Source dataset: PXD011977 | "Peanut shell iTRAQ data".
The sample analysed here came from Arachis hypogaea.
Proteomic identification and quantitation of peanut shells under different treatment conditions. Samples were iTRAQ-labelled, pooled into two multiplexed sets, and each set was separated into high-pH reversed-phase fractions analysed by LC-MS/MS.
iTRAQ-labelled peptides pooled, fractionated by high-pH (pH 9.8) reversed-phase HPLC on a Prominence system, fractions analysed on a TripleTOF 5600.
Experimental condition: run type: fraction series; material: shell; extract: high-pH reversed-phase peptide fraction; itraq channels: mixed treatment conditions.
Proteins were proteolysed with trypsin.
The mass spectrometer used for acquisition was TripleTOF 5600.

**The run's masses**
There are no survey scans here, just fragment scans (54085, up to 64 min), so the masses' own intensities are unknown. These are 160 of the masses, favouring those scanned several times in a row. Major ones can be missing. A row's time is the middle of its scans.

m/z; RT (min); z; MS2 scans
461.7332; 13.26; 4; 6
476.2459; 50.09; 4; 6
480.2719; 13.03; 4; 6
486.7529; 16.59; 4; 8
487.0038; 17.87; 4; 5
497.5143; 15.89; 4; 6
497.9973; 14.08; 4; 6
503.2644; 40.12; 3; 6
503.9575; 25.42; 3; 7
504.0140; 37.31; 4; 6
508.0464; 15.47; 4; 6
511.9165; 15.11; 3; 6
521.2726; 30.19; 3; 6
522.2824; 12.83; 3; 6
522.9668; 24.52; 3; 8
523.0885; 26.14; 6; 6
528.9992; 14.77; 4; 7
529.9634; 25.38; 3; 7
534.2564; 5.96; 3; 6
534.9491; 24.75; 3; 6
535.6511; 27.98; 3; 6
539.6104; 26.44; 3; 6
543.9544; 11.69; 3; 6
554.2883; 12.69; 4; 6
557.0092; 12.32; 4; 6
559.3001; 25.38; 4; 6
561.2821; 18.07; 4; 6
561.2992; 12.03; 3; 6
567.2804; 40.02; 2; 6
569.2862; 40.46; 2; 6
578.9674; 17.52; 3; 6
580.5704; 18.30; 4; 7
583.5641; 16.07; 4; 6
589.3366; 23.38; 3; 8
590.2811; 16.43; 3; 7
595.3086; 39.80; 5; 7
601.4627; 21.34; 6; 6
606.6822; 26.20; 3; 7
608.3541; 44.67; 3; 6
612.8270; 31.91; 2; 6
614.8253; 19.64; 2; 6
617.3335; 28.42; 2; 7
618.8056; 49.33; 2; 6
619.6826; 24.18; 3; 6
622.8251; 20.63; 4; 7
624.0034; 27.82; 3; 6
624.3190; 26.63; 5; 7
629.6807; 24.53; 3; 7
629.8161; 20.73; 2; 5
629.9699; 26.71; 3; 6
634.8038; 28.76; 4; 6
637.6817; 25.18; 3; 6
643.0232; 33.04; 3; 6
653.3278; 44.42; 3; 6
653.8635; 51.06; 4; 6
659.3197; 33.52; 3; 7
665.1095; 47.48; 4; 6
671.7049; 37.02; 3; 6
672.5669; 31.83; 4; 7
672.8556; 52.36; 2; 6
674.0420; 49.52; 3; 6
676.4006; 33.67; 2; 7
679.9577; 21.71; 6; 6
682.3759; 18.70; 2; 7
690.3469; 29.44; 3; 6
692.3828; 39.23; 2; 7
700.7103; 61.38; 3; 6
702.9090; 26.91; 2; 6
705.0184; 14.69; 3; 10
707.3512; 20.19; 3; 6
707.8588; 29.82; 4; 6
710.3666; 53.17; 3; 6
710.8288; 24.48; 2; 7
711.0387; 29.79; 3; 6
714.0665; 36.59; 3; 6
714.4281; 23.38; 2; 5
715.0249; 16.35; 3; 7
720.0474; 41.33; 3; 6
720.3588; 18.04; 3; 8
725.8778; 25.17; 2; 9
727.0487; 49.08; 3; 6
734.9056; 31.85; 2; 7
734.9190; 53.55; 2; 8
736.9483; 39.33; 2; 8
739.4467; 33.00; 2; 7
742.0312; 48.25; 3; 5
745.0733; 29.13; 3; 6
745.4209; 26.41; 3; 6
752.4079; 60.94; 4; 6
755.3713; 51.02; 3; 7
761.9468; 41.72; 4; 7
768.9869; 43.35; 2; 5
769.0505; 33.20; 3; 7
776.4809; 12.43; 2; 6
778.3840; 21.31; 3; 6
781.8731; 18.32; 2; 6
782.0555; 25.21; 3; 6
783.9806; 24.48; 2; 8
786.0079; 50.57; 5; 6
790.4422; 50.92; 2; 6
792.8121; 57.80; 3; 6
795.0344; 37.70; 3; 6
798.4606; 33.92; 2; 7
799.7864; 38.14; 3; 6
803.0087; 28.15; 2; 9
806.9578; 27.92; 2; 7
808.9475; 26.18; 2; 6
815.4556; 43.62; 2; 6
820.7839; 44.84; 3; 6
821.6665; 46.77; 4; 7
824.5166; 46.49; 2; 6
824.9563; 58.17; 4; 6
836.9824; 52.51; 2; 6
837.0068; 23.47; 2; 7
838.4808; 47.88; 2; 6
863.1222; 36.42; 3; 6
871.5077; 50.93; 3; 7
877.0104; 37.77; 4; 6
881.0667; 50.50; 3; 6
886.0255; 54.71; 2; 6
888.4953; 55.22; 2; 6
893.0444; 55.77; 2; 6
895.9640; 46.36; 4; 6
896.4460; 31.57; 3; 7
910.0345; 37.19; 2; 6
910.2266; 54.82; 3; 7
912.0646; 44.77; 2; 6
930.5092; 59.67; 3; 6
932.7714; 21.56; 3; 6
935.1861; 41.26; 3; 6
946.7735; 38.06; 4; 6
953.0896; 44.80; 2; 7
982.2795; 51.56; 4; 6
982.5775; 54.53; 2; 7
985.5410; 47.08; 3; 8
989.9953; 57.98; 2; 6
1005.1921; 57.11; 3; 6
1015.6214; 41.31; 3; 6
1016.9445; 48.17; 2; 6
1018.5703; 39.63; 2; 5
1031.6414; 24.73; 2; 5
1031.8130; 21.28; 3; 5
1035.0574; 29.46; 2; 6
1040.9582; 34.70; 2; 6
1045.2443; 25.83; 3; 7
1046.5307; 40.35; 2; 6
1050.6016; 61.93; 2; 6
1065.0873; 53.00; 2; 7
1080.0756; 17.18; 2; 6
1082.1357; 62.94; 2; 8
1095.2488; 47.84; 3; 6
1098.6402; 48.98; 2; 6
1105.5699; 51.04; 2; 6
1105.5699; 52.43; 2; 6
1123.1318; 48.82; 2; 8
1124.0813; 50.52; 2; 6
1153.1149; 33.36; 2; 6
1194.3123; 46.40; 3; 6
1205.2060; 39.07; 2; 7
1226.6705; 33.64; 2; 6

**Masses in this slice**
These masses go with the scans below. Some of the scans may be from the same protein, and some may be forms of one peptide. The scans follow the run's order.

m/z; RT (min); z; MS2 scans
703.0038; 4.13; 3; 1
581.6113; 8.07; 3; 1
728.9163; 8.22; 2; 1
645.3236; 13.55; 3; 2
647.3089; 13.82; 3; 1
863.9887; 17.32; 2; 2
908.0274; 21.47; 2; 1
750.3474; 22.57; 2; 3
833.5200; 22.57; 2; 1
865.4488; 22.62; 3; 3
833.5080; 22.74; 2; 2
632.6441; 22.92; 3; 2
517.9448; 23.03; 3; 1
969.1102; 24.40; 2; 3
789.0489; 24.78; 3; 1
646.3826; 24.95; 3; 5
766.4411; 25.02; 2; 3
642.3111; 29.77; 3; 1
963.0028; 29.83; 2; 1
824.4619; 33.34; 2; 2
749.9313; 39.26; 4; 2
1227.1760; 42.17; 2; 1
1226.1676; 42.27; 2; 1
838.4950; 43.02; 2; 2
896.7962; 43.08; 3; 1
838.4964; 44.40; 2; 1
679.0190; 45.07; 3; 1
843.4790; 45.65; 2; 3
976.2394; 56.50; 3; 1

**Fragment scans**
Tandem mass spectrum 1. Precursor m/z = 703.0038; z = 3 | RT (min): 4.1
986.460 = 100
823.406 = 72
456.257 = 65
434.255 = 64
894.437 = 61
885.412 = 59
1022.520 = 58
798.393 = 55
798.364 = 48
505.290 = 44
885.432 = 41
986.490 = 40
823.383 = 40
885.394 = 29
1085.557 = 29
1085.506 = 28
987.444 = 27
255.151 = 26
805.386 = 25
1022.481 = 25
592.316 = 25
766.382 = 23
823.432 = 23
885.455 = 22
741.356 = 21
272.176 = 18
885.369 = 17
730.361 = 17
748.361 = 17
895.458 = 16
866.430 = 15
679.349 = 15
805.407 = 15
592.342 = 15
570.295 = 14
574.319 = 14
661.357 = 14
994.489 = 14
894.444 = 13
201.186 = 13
Top hit: [iTRAQ8plex]-EASSSGAQVTSGGNNPSPR, confident, 99%
Annotation: 986.460 is y10, 823.406 is b6, 456.257 is y4, 434.255 is b1, 885.412 is y9, 1022.520 is b8, 798.393 is y8, 505.290 is b2, 592.316 is b3, 766.382 is b5, 741.356 is y7, 272.176 is y2, 679.349 is b4, 805.407 is b6-H2O, 570.295 is y5, 574.319 is b3-H2O, 661.357 is b4-H2O, 894.444 is b7

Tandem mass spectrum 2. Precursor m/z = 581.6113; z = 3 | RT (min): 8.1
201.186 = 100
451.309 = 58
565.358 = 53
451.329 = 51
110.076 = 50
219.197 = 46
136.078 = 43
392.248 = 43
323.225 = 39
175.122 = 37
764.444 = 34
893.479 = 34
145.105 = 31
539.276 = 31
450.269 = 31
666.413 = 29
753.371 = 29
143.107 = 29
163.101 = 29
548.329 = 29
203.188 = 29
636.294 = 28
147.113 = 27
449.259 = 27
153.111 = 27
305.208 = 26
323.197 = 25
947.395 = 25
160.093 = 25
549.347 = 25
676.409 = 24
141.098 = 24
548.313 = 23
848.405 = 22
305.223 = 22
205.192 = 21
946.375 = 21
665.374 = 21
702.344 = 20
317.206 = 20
Top hit: [iTRAQ8plex]-SM[Oxidation]YDEMTNK[iTRAQ8plex], confident, 98%
Annotation: 565.358 is y2, 136.078 is immonium Y, 392.248 is b1, 539.276 is b2, 666.413 is y3, 753.371 is b4-CH4SO, 548.329 is y2-NH3, 702.344 is b3

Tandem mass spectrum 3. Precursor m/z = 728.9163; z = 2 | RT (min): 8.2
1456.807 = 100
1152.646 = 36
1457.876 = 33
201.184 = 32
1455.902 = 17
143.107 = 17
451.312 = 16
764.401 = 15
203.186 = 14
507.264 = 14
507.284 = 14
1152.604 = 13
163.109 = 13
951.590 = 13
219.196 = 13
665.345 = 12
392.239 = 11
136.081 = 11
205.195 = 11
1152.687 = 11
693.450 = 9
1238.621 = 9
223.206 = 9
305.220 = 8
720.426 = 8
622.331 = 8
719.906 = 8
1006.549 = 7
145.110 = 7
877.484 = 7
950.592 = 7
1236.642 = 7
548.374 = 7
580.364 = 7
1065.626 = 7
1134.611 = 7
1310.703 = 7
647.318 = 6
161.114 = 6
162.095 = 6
Top hit: [iTRAQ8plex]-SDGTVLEK[iTRAQ8plex], confident, 99%
Annotation: 451.312 is y1, 764.401 is b5, 507.264 is b2, 665.345 is b4, 392.239 is b1, 693.450 is y3, 720.426 is parent-NH3^2, 1006.549 is b7, 877.484 is b6, 950.592 is y6, 580.364 is y2, 1065.626 is y7, 647.318 is b4-H2O

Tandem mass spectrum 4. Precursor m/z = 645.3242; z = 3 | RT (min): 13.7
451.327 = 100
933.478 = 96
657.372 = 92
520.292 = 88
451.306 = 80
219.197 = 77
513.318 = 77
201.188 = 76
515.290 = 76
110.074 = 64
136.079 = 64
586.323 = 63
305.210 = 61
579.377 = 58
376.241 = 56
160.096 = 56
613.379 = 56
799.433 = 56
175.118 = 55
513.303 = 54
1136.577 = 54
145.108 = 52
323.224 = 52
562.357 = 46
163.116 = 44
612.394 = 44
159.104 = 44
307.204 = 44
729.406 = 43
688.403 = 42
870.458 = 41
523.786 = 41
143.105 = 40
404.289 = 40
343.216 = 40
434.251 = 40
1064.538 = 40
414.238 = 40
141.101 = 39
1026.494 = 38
Top hit: [iTRAQ8plex]-SQPASSAMAAAAATAPAR, confident, 99%
Annotation: 933.478 is b7, 657.372 is y7, 520.292 is b2, 515.290 is y5, 586.323 is y6, 305.210 is tag ion, 799.433 is y9, 175.118 is y1, 688.403 is b4, 870.458 is y10, 1064.538 is b8, 414.238 is y4

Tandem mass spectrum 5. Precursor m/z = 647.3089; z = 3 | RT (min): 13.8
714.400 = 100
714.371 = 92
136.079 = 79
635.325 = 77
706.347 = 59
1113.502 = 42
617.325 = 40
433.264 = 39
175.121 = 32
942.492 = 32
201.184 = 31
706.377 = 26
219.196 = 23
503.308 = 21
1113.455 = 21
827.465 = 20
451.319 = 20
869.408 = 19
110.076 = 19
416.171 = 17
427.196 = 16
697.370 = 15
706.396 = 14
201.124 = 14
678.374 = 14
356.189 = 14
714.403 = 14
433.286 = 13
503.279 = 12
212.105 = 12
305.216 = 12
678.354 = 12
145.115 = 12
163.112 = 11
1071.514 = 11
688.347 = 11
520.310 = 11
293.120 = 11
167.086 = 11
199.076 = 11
Top hit: [iTRAQ8plex]-QSDAYEDLPNSQIR, confident, 99%
Annotation: 714.400 is y6, 136.079 is immonium Y, 635.325 is b3, 1113.502 is b7, 617.325 is y5, 433.264 is b1, 175.121 is y1, 942.492 is y8, 706.377 is b4, 827.465 is y7, 697.370 is y6-NH3, 678.374 is a4, 503.279 is b2-NH3, 688.347 is b4-H2O, 520.310 is b2

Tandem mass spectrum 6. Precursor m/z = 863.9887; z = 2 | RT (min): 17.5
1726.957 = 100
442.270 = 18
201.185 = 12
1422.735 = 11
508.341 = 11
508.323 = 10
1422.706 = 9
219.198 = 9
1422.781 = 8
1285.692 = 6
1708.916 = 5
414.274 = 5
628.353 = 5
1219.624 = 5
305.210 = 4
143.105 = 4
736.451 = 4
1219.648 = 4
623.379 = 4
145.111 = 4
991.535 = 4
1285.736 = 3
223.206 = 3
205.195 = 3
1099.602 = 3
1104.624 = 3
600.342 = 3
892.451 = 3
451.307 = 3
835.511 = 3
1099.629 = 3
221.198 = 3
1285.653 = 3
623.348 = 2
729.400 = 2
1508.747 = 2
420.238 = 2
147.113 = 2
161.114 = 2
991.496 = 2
Top hit: [iTRAQ8plex]-HWTYVIDGK[iTRAQ8plex], confident, 99%
Annotation: 442.270 is b1, 508.341 is y2, 1285.692 is y8, 414.274 is a1, 628.353 is b2, 736.451 is y4, 1219.648 is b7, 623.379 is y3, 991.535 is b5, 1104.624 is b6, 892.451 is b4, 835.511 is y5, 1099.629 is y7, 729.400 is b3

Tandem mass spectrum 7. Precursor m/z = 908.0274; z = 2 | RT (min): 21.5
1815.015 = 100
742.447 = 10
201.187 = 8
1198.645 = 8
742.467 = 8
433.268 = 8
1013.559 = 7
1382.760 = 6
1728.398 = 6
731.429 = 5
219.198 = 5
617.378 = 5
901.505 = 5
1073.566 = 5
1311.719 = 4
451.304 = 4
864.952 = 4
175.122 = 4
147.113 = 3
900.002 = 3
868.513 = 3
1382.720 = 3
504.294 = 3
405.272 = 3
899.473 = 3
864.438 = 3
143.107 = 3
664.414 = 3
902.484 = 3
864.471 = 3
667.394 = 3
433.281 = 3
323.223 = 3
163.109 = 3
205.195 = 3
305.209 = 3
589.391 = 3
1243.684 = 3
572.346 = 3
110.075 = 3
Top hit: [iTRAQ8plex]-QAINAGVDGIIVQGR, confident, 99%
Annotation: 1815.015 is parent, 742.447 is y7, 1198.645 is y12, 433.268 is b1, 1013.559 is y10, 1382.760 is y14, 731.429 is b4, 1311.719 is y13, 405.272 is a1, 305.209 is tag ion, 589.391 is a3, 1243.684 is b10, 572.346 is y5

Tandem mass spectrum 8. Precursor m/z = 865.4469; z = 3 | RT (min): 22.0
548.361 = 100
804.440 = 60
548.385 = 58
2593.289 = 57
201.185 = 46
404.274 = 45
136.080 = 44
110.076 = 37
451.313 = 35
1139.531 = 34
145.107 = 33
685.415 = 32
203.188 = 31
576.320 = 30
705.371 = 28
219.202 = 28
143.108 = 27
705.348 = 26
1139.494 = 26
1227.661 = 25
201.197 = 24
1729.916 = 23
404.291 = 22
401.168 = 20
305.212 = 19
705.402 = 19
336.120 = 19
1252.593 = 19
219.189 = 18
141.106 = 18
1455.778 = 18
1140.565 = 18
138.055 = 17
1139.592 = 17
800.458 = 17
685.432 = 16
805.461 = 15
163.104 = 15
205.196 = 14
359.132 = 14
Top hit: [iTRAQ8plex]-VGDEVYGDIN[Deamidated]ENALDHPK[iTRAQ8plex], possible, 60%; [iTRAQ8plex]-VGDEVYGDINENALDHPK[iTRAQ8plex] as its M+1 isotope, unlikely, 35%
Annotation under the best match: 548.361 is y2, 804.440 is b5, 404.274 is b1, 451.313 is y1, 1139.531 is b8, 576.320 is b3, 705.371 is b4, 1227.661 is y8, 401.168 is internal GDEV, 305.212 is tag ion, 336.120 is internal YGD, 1455.778 is y10, 800.458 is y4, 685.432 is y3

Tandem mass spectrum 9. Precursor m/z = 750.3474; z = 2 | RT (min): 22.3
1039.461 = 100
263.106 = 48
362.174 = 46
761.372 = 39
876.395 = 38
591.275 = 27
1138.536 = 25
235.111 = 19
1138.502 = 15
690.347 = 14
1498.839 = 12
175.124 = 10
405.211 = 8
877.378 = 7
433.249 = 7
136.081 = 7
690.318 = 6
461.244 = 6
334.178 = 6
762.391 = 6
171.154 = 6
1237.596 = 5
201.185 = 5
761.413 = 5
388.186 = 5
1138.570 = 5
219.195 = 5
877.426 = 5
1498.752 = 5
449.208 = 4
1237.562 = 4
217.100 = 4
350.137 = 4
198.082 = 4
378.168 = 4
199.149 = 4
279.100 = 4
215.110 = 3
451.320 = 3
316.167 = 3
Top hit: FDVVYDAVGETER, confident, 99%
Annotation: 1039.461 is y9, 263.106 is b2, 362.174 is b3, 761.372 is y7, 876.395 is y8, 591.275 is y5, 1138.536 is y10, 235.111 is a2, 690.347 is y6, 405.211 is y3, 433.249 is a4, 461.244 is b4, 334.178 is a3, 1237.596 is y11, 388.186 is y3-NH3, 350.137 is internal YDA, 378.168 is internal VYD, 279.100 is internal YD

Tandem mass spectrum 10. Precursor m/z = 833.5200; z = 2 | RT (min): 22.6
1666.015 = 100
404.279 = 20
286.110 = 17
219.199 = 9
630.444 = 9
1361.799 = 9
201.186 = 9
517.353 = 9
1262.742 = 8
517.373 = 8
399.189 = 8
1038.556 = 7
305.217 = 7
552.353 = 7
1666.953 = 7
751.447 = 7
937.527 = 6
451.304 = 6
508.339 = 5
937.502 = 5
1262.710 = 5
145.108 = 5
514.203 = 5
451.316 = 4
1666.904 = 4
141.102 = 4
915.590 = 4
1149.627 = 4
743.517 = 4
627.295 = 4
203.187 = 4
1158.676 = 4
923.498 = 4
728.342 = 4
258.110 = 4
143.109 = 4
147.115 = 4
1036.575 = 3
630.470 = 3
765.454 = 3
Top hit: [iTRAQ8plex]-VIILGDSGVGK[iTRAQ8plex], likely, 65%; [iTRAQ8plex]-VILLGDSGVGK[iTRAQ8plex], unlikely, 30%
Annotation under the best match: 1666.015 is parent, 404.279 is b1, 630.444 is b3, 1262.742 is y10, 517.373 is b2, 751.447 is y5, 508.339 is y2, 451.316 is y1, 915.590 is b6, 743.517 is b4, 1158.676 is b9, 923.498 is y7, 1036.575 is y8

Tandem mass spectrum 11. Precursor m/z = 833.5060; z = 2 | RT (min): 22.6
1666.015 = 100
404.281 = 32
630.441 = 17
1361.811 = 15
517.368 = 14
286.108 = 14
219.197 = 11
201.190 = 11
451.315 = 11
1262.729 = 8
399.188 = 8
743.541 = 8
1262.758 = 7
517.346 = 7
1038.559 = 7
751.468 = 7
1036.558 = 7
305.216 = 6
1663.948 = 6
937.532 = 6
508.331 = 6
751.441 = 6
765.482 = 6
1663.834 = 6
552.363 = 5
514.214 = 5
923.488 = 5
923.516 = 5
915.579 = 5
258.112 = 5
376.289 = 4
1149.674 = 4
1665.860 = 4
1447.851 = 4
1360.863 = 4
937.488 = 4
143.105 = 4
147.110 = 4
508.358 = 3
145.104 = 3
Top hit: [iTRAQ8plex]-VIILGDSGVGK[iTRAQ8plex], likely, 65%; [iTRAQ8plex]-VILLGDSGVGK[iTRAQ8plex], unlikely, 30%
Annotation under the best match: 404.281 is b1, 630.441 is b3, 517.368 is b2, 451.315 is y1, 743.541 is b4, 1262.758 is y10, 751.468 is y5, 508.331 is y2, 923.516 is y7, 915.579 is b6, 376.289 is a1, 1149.674 is y9

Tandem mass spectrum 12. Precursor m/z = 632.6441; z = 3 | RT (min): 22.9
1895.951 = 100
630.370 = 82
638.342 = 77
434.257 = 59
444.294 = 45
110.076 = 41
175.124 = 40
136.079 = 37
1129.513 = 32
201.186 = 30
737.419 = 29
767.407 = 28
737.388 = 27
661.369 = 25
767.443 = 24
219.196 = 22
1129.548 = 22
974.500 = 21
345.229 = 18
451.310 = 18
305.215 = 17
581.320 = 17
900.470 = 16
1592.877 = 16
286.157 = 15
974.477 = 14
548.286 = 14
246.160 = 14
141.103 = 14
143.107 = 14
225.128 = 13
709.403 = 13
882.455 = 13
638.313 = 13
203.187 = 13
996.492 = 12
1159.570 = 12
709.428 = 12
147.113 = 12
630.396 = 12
Top hit: [iTRAQ8plex]-EFGVYNDHWVVAR, confident, 99%
Annotation: 630.370 is y5, 638.342 is b3, 434.257 is b1, 444.294 is y4, 737.419 is b4, 767.443 is y6, 1129.548 is b7, 345.229 is y3, 305.215 is tag ion, 581.320 is b2, 900.470 is b5, 286.157 is internal WV, 246.160 is y2, 882.455 is y7, 996.492 is y8, 1159.570 is y9

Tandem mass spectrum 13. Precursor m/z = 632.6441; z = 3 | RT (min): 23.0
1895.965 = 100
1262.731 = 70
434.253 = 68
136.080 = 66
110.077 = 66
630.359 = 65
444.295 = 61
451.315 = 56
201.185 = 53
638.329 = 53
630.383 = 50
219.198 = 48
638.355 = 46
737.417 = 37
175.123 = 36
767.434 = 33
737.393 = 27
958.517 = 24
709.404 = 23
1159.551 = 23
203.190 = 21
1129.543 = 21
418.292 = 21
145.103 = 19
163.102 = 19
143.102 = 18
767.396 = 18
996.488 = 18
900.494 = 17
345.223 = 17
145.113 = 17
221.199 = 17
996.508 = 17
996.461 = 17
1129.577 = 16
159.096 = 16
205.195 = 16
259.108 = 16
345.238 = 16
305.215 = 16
The same precursor as scan 12 and at about the same time. The peaks in common include that scan's b4, b7, y3, y4, y5, y6, y8 and y9.
Top hit: [iTRAQ8plex]-EFGVYNDHWVVAR, confident, 99%
Annotation: 434.253 is b1, 444.295 is y4, 630.383 is y5, 638.355 is b3, 737.417 is b4, 767.434 is y6, 1159.551 is y9, 1129.543 is b7, 900.494 is b5, 345.223 is y3, 996.508 is y8, 305.215 is tag ion

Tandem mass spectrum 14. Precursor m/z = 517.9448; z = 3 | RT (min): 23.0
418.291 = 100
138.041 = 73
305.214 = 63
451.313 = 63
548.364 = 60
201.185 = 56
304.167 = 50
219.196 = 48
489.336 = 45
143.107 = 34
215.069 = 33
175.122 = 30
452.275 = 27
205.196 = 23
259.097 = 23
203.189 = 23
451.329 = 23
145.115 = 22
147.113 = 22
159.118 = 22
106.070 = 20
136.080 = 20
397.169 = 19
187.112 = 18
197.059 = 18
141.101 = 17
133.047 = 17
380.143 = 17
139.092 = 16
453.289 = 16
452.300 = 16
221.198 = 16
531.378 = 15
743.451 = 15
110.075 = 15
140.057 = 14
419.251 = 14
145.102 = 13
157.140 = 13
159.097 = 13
Top hit: [iTRAQ8plex]-LALC[Carbamidomethyl]EELDER, probable, 90%
Annotation: 418.291 is b1, 305.214 is tag ion, 304.167 is y2, 489.336 is b2

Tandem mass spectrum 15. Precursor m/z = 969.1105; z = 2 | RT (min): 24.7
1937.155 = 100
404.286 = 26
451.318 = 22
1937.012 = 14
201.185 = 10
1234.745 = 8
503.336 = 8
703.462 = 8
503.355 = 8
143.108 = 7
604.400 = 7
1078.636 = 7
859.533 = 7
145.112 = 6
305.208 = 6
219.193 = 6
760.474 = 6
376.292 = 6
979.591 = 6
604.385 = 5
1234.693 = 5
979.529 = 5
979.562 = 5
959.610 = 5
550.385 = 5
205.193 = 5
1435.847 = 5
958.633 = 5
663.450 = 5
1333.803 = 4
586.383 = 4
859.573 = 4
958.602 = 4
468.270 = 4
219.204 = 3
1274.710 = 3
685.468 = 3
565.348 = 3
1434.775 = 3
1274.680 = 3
Top hit: [iTRAQ8plex]-VVTVGVVGGSDLVK[iTRAQ8plex], confident, 99%
Annotation: 404.286 is b1, 451.318 is y1, 1234.745 is y10, 703.462 is b4, 503.355 is b2, 604.400 is b3, 1078.636 is y8, 760.474 is b5, 376.292 is a1, 979.562 is y7, 550.385 is y2, 958.633 is b7, 1333.803 is y11, 586.383 is b3-H2O, 1274.710 is b11, 685.468 is b4-H2O

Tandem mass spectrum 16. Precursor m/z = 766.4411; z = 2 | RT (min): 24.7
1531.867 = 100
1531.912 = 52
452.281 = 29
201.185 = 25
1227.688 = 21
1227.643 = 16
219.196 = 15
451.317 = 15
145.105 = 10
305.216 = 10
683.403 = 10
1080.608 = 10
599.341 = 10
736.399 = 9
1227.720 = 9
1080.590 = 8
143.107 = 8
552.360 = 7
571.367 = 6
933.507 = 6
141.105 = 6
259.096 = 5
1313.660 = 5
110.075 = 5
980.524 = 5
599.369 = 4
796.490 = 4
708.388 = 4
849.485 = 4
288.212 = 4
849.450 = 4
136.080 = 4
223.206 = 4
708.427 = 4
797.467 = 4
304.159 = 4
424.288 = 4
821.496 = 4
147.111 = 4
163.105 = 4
Top hit: [iTRAQ8plex]-FFHLMTK[iTRAQ8plex], confident, 99%
Annotation: 452.281 is b1, 451.317 is y1, 683.403 is y3, 1080.608 is y6, 599.341 is b2, 736.399 is b3, 552.360 is y2, 980.524 is b5, 796.490 is y4, 849.485 is b4, 424.288 is a1, 821.496 is a4

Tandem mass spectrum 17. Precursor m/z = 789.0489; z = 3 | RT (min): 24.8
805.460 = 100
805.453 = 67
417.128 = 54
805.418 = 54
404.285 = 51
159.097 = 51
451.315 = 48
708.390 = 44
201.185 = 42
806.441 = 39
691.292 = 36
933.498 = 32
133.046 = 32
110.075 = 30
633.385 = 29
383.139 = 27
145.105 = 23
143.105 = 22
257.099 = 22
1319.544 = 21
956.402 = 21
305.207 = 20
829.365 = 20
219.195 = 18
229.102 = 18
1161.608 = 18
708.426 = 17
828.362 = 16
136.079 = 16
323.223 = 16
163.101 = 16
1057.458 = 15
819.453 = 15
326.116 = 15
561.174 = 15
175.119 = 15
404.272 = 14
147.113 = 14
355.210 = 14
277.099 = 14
Top hit: [iTRAQ8plex]-VTQWNLDFTQHSEQGDR, confident, 99%
Annotation: 404.285 is b1, 691.292 is y6, 933.498 is b5, 633.385 is b3, 1319.544 is y11, 956.402 is y8, 305.207 is tag ion, 1161.608 is b7, 828.362 is y7, 1057.458 is y9, 819.453 is b4, 175.119 is y1

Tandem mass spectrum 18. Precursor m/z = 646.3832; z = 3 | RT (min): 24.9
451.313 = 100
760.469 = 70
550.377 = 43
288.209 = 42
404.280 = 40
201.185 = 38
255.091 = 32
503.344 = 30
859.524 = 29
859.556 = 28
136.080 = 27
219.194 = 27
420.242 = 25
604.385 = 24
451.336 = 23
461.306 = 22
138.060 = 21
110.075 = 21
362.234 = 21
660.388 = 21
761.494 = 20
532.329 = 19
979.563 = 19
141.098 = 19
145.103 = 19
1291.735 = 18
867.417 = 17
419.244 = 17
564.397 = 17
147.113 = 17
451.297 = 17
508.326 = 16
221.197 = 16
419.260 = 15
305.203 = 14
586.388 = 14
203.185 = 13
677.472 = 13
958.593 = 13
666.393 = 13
Same neutral mass as scan 15, in a different charge state and at about the same time. The peaks in common include that scan's b1, b2, b5, y1, y2 and y7.
Top hit: [iTRAQ8plex]-VVTVGVVGGSDLVK[iTRAQ8plex], probable, 90%
Annotation: 451.313 is y1, 760.469 is b5, 550.377 is y2, 404.280 is b1, 503.344 is b2, 859.556 is b6, 604.385 is b3, 979.563 is y7, 586.388 is b3-H2O

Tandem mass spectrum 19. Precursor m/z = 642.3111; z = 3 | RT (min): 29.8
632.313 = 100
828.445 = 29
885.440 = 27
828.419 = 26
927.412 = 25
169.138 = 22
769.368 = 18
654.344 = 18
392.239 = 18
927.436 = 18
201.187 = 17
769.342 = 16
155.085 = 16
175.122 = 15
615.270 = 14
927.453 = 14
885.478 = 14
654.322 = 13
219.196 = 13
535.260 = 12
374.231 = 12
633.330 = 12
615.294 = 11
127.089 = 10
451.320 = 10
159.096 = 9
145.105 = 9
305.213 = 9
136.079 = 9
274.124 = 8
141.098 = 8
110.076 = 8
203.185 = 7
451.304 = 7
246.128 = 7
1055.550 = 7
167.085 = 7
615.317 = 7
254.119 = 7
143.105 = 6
Top hit: [iTRAQ8plex]-SFDDTGLGPVPSSWR, confident, 99%
Annotation: 632.313 is y5, 828.445 is y7, 885.440 is y8, 769.368 is b4, 654.344 is b3, 392.239 is b1, 927.436 is b6, 175.122 is y1, 654.322 is internal PVPSSW, 535.260 is y4, 615.294 is y5-NH3, 305.213 is tag ion, 1055.550 is y10

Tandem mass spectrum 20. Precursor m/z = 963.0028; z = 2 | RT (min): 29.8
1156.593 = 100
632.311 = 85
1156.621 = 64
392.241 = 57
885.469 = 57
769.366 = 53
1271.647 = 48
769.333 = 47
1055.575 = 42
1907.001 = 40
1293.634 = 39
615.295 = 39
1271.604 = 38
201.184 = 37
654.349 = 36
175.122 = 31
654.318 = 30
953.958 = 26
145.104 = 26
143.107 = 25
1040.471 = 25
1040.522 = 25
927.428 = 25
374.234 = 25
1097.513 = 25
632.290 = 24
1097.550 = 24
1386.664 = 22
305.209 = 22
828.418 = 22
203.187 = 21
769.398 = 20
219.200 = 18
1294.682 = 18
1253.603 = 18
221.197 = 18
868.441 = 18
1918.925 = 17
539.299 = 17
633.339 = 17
The same neutral mass as scan 19, in a different charge state and at about the same time. Shared peaks include that scan's b1, b3, b4, b6, y1 and y5.
Top hit: [iTRAQ8plex]-SFDDTGLGPVPSSWR, confident, 99%
Annotation: 632.311 is y5, 1156.621 is y11, 392.241 is b1, 885.469 is y8, 769.366 is b4, 1271.647 is y12, 1055.575 is y10, 615.295 is y5-NH3, 654.349 is b3, 175.122 is y1, 1040.522 is b7, 927.428 is b6, 1097.550 is b8, 1386.664 is y13, 1253.603 is y12-H2O, 868.441 is y8-NH3

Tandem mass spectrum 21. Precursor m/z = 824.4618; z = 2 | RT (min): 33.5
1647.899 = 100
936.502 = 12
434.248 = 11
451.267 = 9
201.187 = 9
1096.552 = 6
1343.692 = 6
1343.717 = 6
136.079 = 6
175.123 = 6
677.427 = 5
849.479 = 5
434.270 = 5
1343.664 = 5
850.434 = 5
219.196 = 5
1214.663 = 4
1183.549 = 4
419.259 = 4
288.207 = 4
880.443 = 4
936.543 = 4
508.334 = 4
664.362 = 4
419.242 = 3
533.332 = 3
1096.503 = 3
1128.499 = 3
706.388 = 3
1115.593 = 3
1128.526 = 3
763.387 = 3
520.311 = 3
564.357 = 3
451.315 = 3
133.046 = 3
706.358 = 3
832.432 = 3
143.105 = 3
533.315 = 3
Top hit: [iTRAQ8plex]-EVMSELFGK[iTRAQ8plex], probable, 90%
Annotation: 1647.899 is parent, 434.248 is b1, 1214.663 is y8, 880.443 is b5, 508.334 is y2, 664.362 is b3, 533.332 is b2, 1115.593 is y7, 451.315 is y1
Another precursor seems to contribute: [iTRAQ8plex]-NTWGSYDC[Carbamidomethyl]SC[Carbamidomethyl]SGDLLYIR (3+), giving 677.427 is y5, 849.479 is y7, 850.434 is b5, 936.502 is y8

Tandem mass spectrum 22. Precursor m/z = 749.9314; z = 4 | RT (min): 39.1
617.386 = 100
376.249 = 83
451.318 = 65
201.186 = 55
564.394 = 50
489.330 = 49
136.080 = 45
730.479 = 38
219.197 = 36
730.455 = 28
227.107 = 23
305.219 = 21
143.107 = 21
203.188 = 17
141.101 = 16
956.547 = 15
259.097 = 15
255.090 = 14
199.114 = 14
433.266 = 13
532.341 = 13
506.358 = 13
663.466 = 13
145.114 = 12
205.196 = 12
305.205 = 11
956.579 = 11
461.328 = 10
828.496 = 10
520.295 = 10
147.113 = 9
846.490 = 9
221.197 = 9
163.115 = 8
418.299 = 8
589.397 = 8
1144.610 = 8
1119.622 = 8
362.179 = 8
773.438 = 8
Top hit: [iTRAQ8plex]-ALQLPEYPNK[iTRAQ8plex]EELEAVLK[iTRAQ8plex], confident, 99%
Annotation: 617.386 is b3, 376.249 is b1, 451.318 is y1, 564.394 is y2, 489.330 is b2, 730.479 is b4, 663.466 is y3, 956.579 is b6, 461.328 is a2, 589.397 is a3, 1119.622 is b7, 773.438 is internal PNK[iTRAQ8plex]E

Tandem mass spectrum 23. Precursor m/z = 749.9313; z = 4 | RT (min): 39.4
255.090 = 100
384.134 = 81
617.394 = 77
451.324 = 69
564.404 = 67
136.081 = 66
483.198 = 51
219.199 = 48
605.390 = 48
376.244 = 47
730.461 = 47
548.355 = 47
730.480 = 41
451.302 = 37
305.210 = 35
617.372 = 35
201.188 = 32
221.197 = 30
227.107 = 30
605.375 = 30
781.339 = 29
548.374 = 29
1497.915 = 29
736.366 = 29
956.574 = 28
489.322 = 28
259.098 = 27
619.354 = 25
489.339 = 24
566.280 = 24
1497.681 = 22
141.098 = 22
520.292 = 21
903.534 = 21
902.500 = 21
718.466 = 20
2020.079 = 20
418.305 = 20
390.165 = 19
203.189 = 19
The same precursor as scan 22 and at about the same time. Shared peaks include that scan's b2, b3, b4, b6, y1 and y2.
Top hit: [iTRAQ8plex]-ALQLPEYPNK[iTRAQ8plex]EELEAVLK[iTRAQ8plex], probable, 90%
Annotation: 617.394 is b3, 451.324 is y1, 564.404 is y2, 730.480 is b4, 956.574 is b6, 489.339 is b2, 390.165 is internal PEY

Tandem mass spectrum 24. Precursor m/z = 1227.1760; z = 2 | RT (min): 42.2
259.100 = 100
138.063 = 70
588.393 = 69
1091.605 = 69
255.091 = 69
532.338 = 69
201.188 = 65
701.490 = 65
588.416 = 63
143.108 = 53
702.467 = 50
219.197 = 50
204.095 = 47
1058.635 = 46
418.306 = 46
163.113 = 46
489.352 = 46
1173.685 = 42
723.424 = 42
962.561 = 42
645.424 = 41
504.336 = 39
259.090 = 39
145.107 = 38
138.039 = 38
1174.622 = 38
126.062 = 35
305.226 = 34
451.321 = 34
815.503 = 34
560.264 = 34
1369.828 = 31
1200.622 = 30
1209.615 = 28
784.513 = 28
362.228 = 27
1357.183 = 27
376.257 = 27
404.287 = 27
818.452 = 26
Top hit: [iTRAQ8plex]-IAVITQGADPVC[Carbamidomethyl]VAEDGK[iTRAQ8plex] as its M+2 isotope, probable, 90%
Annotation: 701.490 is b4, 1173.685 is b9, 451.321 is y1

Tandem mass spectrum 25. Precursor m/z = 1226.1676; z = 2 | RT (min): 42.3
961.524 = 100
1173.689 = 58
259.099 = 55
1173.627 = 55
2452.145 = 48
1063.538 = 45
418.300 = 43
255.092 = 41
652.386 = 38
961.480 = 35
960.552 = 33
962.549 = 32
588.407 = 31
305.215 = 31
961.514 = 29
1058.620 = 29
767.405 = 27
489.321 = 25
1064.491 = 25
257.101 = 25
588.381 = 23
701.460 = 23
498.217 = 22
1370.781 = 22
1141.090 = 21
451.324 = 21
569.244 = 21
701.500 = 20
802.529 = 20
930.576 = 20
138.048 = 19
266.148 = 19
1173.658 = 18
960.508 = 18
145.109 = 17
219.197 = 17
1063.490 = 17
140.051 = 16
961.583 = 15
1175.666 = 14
Top hit: [iTRAQ8plex]-IAVITQGADPVC[Carbamidomethyl]VAEDGK[iTRAQ8plex], probable, 90%
Annotation: 1173.689 is b9, 418.300 is b1, 588.407 is b3, 305.215 is tag ion, 451.324 is y1, 701.500 is b4, 802.529 is b5

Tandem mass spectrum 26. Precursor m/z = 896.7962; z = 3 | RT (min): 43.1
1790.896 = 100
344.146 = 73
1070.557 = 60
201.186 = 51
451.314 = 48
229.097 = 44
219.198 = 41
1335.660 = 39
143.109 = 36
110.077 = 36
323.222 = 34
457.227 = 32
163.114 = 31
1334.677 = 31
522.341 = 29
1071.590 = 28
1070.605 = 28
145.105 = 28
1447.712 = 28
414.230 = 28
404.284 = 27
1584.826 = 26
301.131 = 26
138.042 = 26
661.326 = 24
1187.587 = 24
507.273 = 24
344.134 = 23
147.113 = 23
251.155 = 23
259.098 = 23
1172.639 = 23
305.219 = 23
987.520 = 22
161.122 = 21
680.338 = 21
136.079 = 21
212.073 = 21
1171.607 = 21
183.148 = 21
Top hit: unassigned

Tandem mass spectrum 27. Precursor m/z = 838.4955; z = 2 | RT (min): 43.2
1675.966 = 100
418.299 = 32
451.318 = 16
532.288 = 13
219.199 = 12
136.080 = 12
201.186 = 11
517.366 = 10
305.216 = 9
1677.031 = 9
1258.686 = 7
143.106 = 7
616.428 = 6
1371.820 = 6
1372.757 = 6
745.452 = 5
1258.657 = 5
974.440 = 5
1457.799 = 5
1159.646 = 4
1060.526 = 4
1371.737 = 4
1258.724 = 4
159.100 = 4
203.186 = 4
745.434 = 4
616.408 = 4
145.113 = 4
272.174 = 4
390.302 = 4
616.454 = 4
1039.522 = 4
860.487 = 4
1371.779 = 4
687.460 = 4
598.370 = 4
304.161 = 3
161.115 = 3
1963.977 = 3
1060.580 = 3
Top hit: [iTRAQ8plex]-IVVAEDFFK[iTRAQ8plex], probable, 90%; [iTRAQ8plex]-LVVAEDFFK[iTRAQ8plex], unlikely, 10%
Annotation under the best match: 418.299 is b1, 451.318 is y1, 517.366 is b2, 305.216 is tag ion, 1258.686 is y8, 616.428 is b3, 745.452 is y3, 1159.646 is y7, 390.302 is a1, 860.487 is y4, 687.460 is b4, 1060.580 is y6

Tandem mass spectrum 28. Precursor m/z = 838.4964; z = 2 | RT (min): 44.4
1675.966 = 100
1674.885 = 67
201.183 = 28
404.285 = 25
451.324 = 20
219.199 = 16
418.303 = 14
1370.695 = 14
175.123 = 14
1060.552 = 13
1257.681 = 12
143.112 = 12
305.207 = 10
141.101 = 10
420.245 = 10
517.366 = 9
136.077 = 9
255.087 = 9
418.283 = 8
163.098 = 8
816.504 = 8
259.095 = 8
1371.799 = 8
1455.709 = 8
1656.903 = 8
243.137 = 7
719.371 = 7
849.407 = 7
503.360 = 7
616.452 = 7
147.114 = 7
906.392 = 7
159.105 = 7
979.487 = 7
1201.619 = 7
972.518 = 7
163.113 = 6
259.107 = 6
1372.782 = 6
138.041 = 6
Same precursor as scan 27. Shared peaks include scan 27's b1, b2 and y1.
Top hit: [iTRAQ8plex]-IVVAEDFFK[iTRAQ8plex], likely, 80%; [iTRAQ8plex]-LVVAEDFFK[iTRAQ8plex], unlikely, 5%
Annotation under the best match: 451.324 is y1, 418.303 is b1, 1060.552 is y6, 517.366 is b2, 816.504 is b5

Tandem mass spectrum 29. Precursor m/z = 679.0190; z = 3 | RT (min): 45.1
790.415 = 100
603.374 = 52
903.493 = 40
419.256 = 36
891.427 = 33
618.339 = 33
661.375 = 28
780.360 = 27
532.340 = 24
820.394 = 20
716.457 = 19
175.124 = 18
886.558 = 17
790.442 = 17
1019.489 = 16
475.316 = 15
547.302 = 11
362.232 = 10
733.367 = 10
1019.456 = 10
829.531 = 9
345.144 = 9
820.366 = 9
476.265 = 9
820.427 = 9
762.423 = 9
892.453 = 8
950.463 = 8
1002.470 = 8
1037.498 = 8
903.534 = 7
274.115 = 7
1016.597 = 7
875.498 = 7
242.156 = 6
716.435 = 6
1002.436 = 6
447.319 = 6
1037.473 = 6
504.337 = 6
Top hit: [iTRAQ8plex]-NLEEIIQASDAAMVAR, confident, 99%
Annotation: 790.415 is b4, 903.493 is b5, 419.256 is b1, 891.427 is y9, 618.339 is y6, 661.375 is b3, 532.340 is b2, 820.394 is y8, 1019.489 is y10, 547.302 is y5, 733.367 is y7, 476.265 is y4, 1002.470 is y10-NH3, 1016.597 is b6, 504.337 is a2

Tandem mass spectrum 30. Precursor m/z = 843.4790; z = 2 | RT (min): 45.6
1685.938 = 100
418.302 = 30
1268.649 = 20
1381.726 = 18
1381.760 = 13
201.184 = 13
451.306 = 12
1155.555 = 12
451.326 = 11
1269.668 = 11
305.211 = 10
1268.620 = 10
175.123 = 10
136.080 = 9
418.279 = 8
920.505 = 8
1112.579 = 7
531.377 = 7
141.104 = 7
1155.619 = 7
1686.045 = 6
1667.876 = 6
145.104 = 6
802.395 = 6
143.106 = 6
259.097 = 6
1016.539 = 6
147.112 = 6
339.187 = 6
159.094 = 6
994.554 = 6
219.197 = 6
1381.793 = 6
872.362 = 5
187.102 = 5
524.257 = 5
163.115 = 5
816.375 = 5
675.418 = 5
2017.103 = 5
Top hit: [iTRAQ8plex]-LLGSALFGVGEYR, possible, 60%; something else, possible, 40%
Annotation: 418.302 is b1, 1268.649 is y12, 305.211 is tag ion, 531.377 is b2

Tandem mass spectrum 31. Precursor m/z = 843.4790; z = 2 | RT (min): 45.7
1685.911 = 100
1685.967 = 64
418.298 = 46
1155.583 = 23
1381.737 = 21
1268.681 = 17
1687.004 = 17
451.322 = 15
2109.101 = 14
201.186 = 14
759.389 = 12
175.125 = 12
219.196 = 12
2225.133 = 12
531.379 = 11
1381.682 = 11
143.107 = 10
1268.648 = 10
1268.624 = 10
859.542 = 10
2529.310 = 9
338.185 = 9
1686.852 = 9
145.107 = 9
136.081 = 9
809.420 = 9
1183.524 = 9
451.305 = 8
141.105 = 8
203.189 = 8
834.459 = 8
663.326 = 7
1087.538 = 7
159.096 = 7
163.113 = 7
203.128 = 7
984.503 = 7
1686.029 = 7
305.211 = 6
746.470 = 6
Top hit: [iTRAQ8plex]-LLGSALFGVGEYR, probable, 90%
Annotation: 418.298 is b1, 1155.583 is y11, 531.379 is b2, 1268.648 is y12, 859.542 is b6, 338.185 is y2, 834.459 is parent-H2O^2, 305.211 is tag ion, 746.470 is b5

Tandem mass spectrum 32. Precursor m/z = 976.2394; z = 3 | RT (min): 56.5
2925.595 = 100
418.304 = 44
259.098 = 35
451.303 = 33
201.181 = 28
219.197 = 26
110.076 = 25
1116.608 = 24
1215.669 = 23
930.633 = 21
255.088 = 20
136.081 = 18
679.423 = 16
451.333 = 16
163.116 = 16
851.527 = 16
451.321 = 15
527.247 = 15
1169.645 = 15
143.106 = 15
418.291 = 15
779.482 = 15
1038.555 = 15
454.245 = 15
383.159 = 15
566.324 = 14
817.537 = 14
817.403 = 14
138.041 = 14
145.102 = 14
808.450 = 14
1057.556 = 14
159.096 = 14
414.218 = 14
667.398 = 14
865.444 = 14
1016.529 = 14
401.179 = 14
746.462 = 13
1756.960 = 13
Top hit: [iTRAQ8plex]-EFINFTLHYIADLDIPIK[iTRAQ8plex]R, possible, 60%; something else, possible, 40%
Annotation: 930.633 is y5, 1169.645 is b7, 1038.555 is b6-H2O, 808.450 is b4

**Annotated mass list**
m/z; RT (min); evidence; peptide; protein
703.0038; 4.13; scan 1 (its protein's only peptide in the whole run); [iTRAQ8plex]-EASSSGAQVTSGGNNPSPR; DNA damage-inducible protein 1 (A0A445AN92) (rests on one peptide)
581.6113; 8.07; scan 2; [iTRAQ8plex]-SM[Oxidation]YDEMTNK[iTRAQ8plex]; Adenosine kinase (A0A445E7D6)
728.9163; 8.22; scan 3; [iTRAQ8plex]-SDGTVLEK[iTRAQ8plex]; Enoyl reductase (ER) domain-containing protein (A0A444YTE4)
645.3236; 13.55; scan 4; [iTRAQ8plex]-SQPASSAMAAAAATAPAR; Phospho-2-dehydro-3-deoxyheptonate aldolase (A0A445CG50)
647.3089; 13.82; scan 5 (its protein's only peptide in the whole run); [iTRAQ8plex]-QSDAYEDLPNSQIR; Acetyltransferase component of pyruvate dehydrogenase complex (A0A444XRV9) (rests on one peptide)
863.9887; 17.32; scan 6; [iTRAQ8plex]-HWTYVIDGK[iTRAQ8plex]; Bet v I/Major latex protein domain-containing protein (A0A445BZ50)
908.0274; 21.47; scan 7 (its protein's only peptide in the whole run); [iTRAQ8plex]-QAINAGVDGIIVQGR; Nitronate monooxygenase domain-containing protein (A0A444WZ35) (rests on one peptide)
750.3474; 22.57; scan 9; FDVVYDAVGETER; Enoyl reductase (ER) domain-containing protein (A0A444YTE4)
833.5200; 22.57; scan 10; [iTRAQ8plex]-VIILGDSGVGK[iTRAQ8plex] (I or L uncertain); Ras-related protein Rab7 (A0A445CE48)
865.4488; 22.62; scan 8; [iTRAQ8plex]-VGDEVYGDIN[Deamidated]ENALDHPK[iTRAQ8plex] (uncertain); Enoyl reductase (ER) domain-containing protein (A0A444YTE4)
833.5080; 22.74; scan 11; [iTRAQ8plex]-VIILGDSGVGK[iTRAQ8plex] (I or L uncertain); Ras-related protein Rab7 (A0A445CE48)
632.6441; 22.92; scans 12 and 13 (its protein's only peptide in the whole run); [iTRAQ8plex]-EFGVYNDHWVVAR; Valine--tRNA ligase, mitochondrial (A0A445B1V1) (rests on one peptide)
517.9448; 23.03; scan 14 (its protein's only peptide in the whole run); [iTRAQ8plex]-LALC[Carbamidomethyl]EELDER; DUF7906 domain-containing protein (A0A445D3H3) (rests on one peptide)
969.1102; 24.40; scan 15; [iTRAQ8plex]-VVTVGVVGGSDLVK[iTRAQ8plex]; Phosphomannomutase (A0A1N7TA48)
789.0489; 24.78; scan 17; [iTRAQ8plex]-VTQWNLDFTQHSEQGDR; Phospho-2-dehydro-3-deoxyheptonate aldolase (A0A445CG50)
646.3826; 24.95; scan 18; [iTRAQ8plex]-VVTVGVVGGSDLVK[iTRAQ8plex]; Phosphomannomutase (A0A1N7TA48)
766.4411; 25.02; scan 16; [iTRAQ8plex]-FFHLMTK[iTRAQ8plex]; Bet v I/Major latex protein domain-containing protein (A0A445BZ50)
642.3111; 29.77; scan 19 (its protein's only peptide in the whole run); [iTRAQ8plex]-SFDDTGLGPVPSSWR; Subtilisin-like protease SBT1.7 (A0A445C891) (rests on one peptide)
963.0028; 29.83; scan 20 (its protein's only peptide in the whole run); [iTRAQ8plex]-SFDDTGLGPVPSSWR; Subtilisin-like protease SBT1.7 (A0A445C891) (rests on one peptide)
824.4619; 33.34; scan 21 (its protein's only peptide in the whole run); [iTRAQ8plex]-EVMSELFGK[iTRAQ8plex]; Pyruvate dehydrogenase E1 component subunit alpha (A0A445ACP5) (rests on one peptide)
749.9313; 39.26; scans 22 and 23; [iTRAQ8plex]-ALQLPEYPNK[iTRAQ8plex]EELEAVLK[iTRAQ8plex]; Phospho-2-dehydro-3-deoxyheptonate aldolase (A0A445CG50)
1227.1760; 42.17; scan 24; [iTRAQ8plex]-IAVITQGADPVC[Carbamidomethyl]VAEDGK[iTRAQ8plex] as its M+2 isotope; Adenosine kinase (A0A445E7D6)
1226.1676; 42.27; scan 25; [iTRAQ8plex]-IAVITQGADPVC[Carbamidomethyl]VAEDGK[iTRAQ8plex]; Adenosine kinase (A0A445E7D6)
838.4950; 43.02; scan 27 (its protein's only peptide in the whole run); [iTRAQ8plex]-IVVAEDFFK[iTRAQ8plex]; Germin-like protein (A0A445CP63) (rests on one peptide)
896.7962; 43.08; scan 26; unknown; -
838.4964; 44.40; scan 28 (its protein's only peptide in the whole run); [iTRAQ8plex]-IVVAEDFFK[iTRAQ8plex] (I or L uncertain); Germin-like protein (A0A445CP63) (rests on one peptide)
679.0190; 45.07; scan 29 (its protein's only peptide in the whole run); [iTRAQ8plex]-NLEEIIQASDAAMVAR; Pyruvate kinase (A0A445E6P7) (rests on one peptide)
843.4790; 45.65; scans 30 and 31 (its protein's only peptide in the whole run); [iTRAQ8plex]-LLGSALFGVGEYR; EF-hand domain-containing protein (A0A445AGT6) (rests on one peptide)
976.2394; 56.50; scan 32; [iTRAQ8plex]-EFINFTLHYIADLDIPIK[iTRAQ8plex]R (uncertain); Phosphomannomutase (A0A1N7TA48), if the peptide is right

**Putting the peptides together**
- Scans 2, 24 and 25: 2 peptides of Adenosine kinase (Ahy_A02g005504, A0A445E7D6). These scans cover residues 48-56 and 259-276 of its 343 residues.
- Scans 3, 8 and 9: 3 peptides of Enoyl reductase (ER) domain-containing protein (Ahy_B06g085054, A0A444YTE4). These scans cover residues 92-109, 223-235 and 264-271 of its 318 residues.
- Scans 4, 17, 22 and 23: 3 peptides of Phospho-2-dehydro-3-deoxyheptonate aldolase (Ahy_A07g036416, A0A445CG50). These scans cover residues 65-82, 99-116 and 266-282 of its 545 residues.
- Scans 6 and 16: 2 peptides of Bet v I/Major latex protein domain-containing protein (Ahy_A08g040421, A0A445BZ50). These scans cover residues 20-26 and 58-66 of its 153 residues.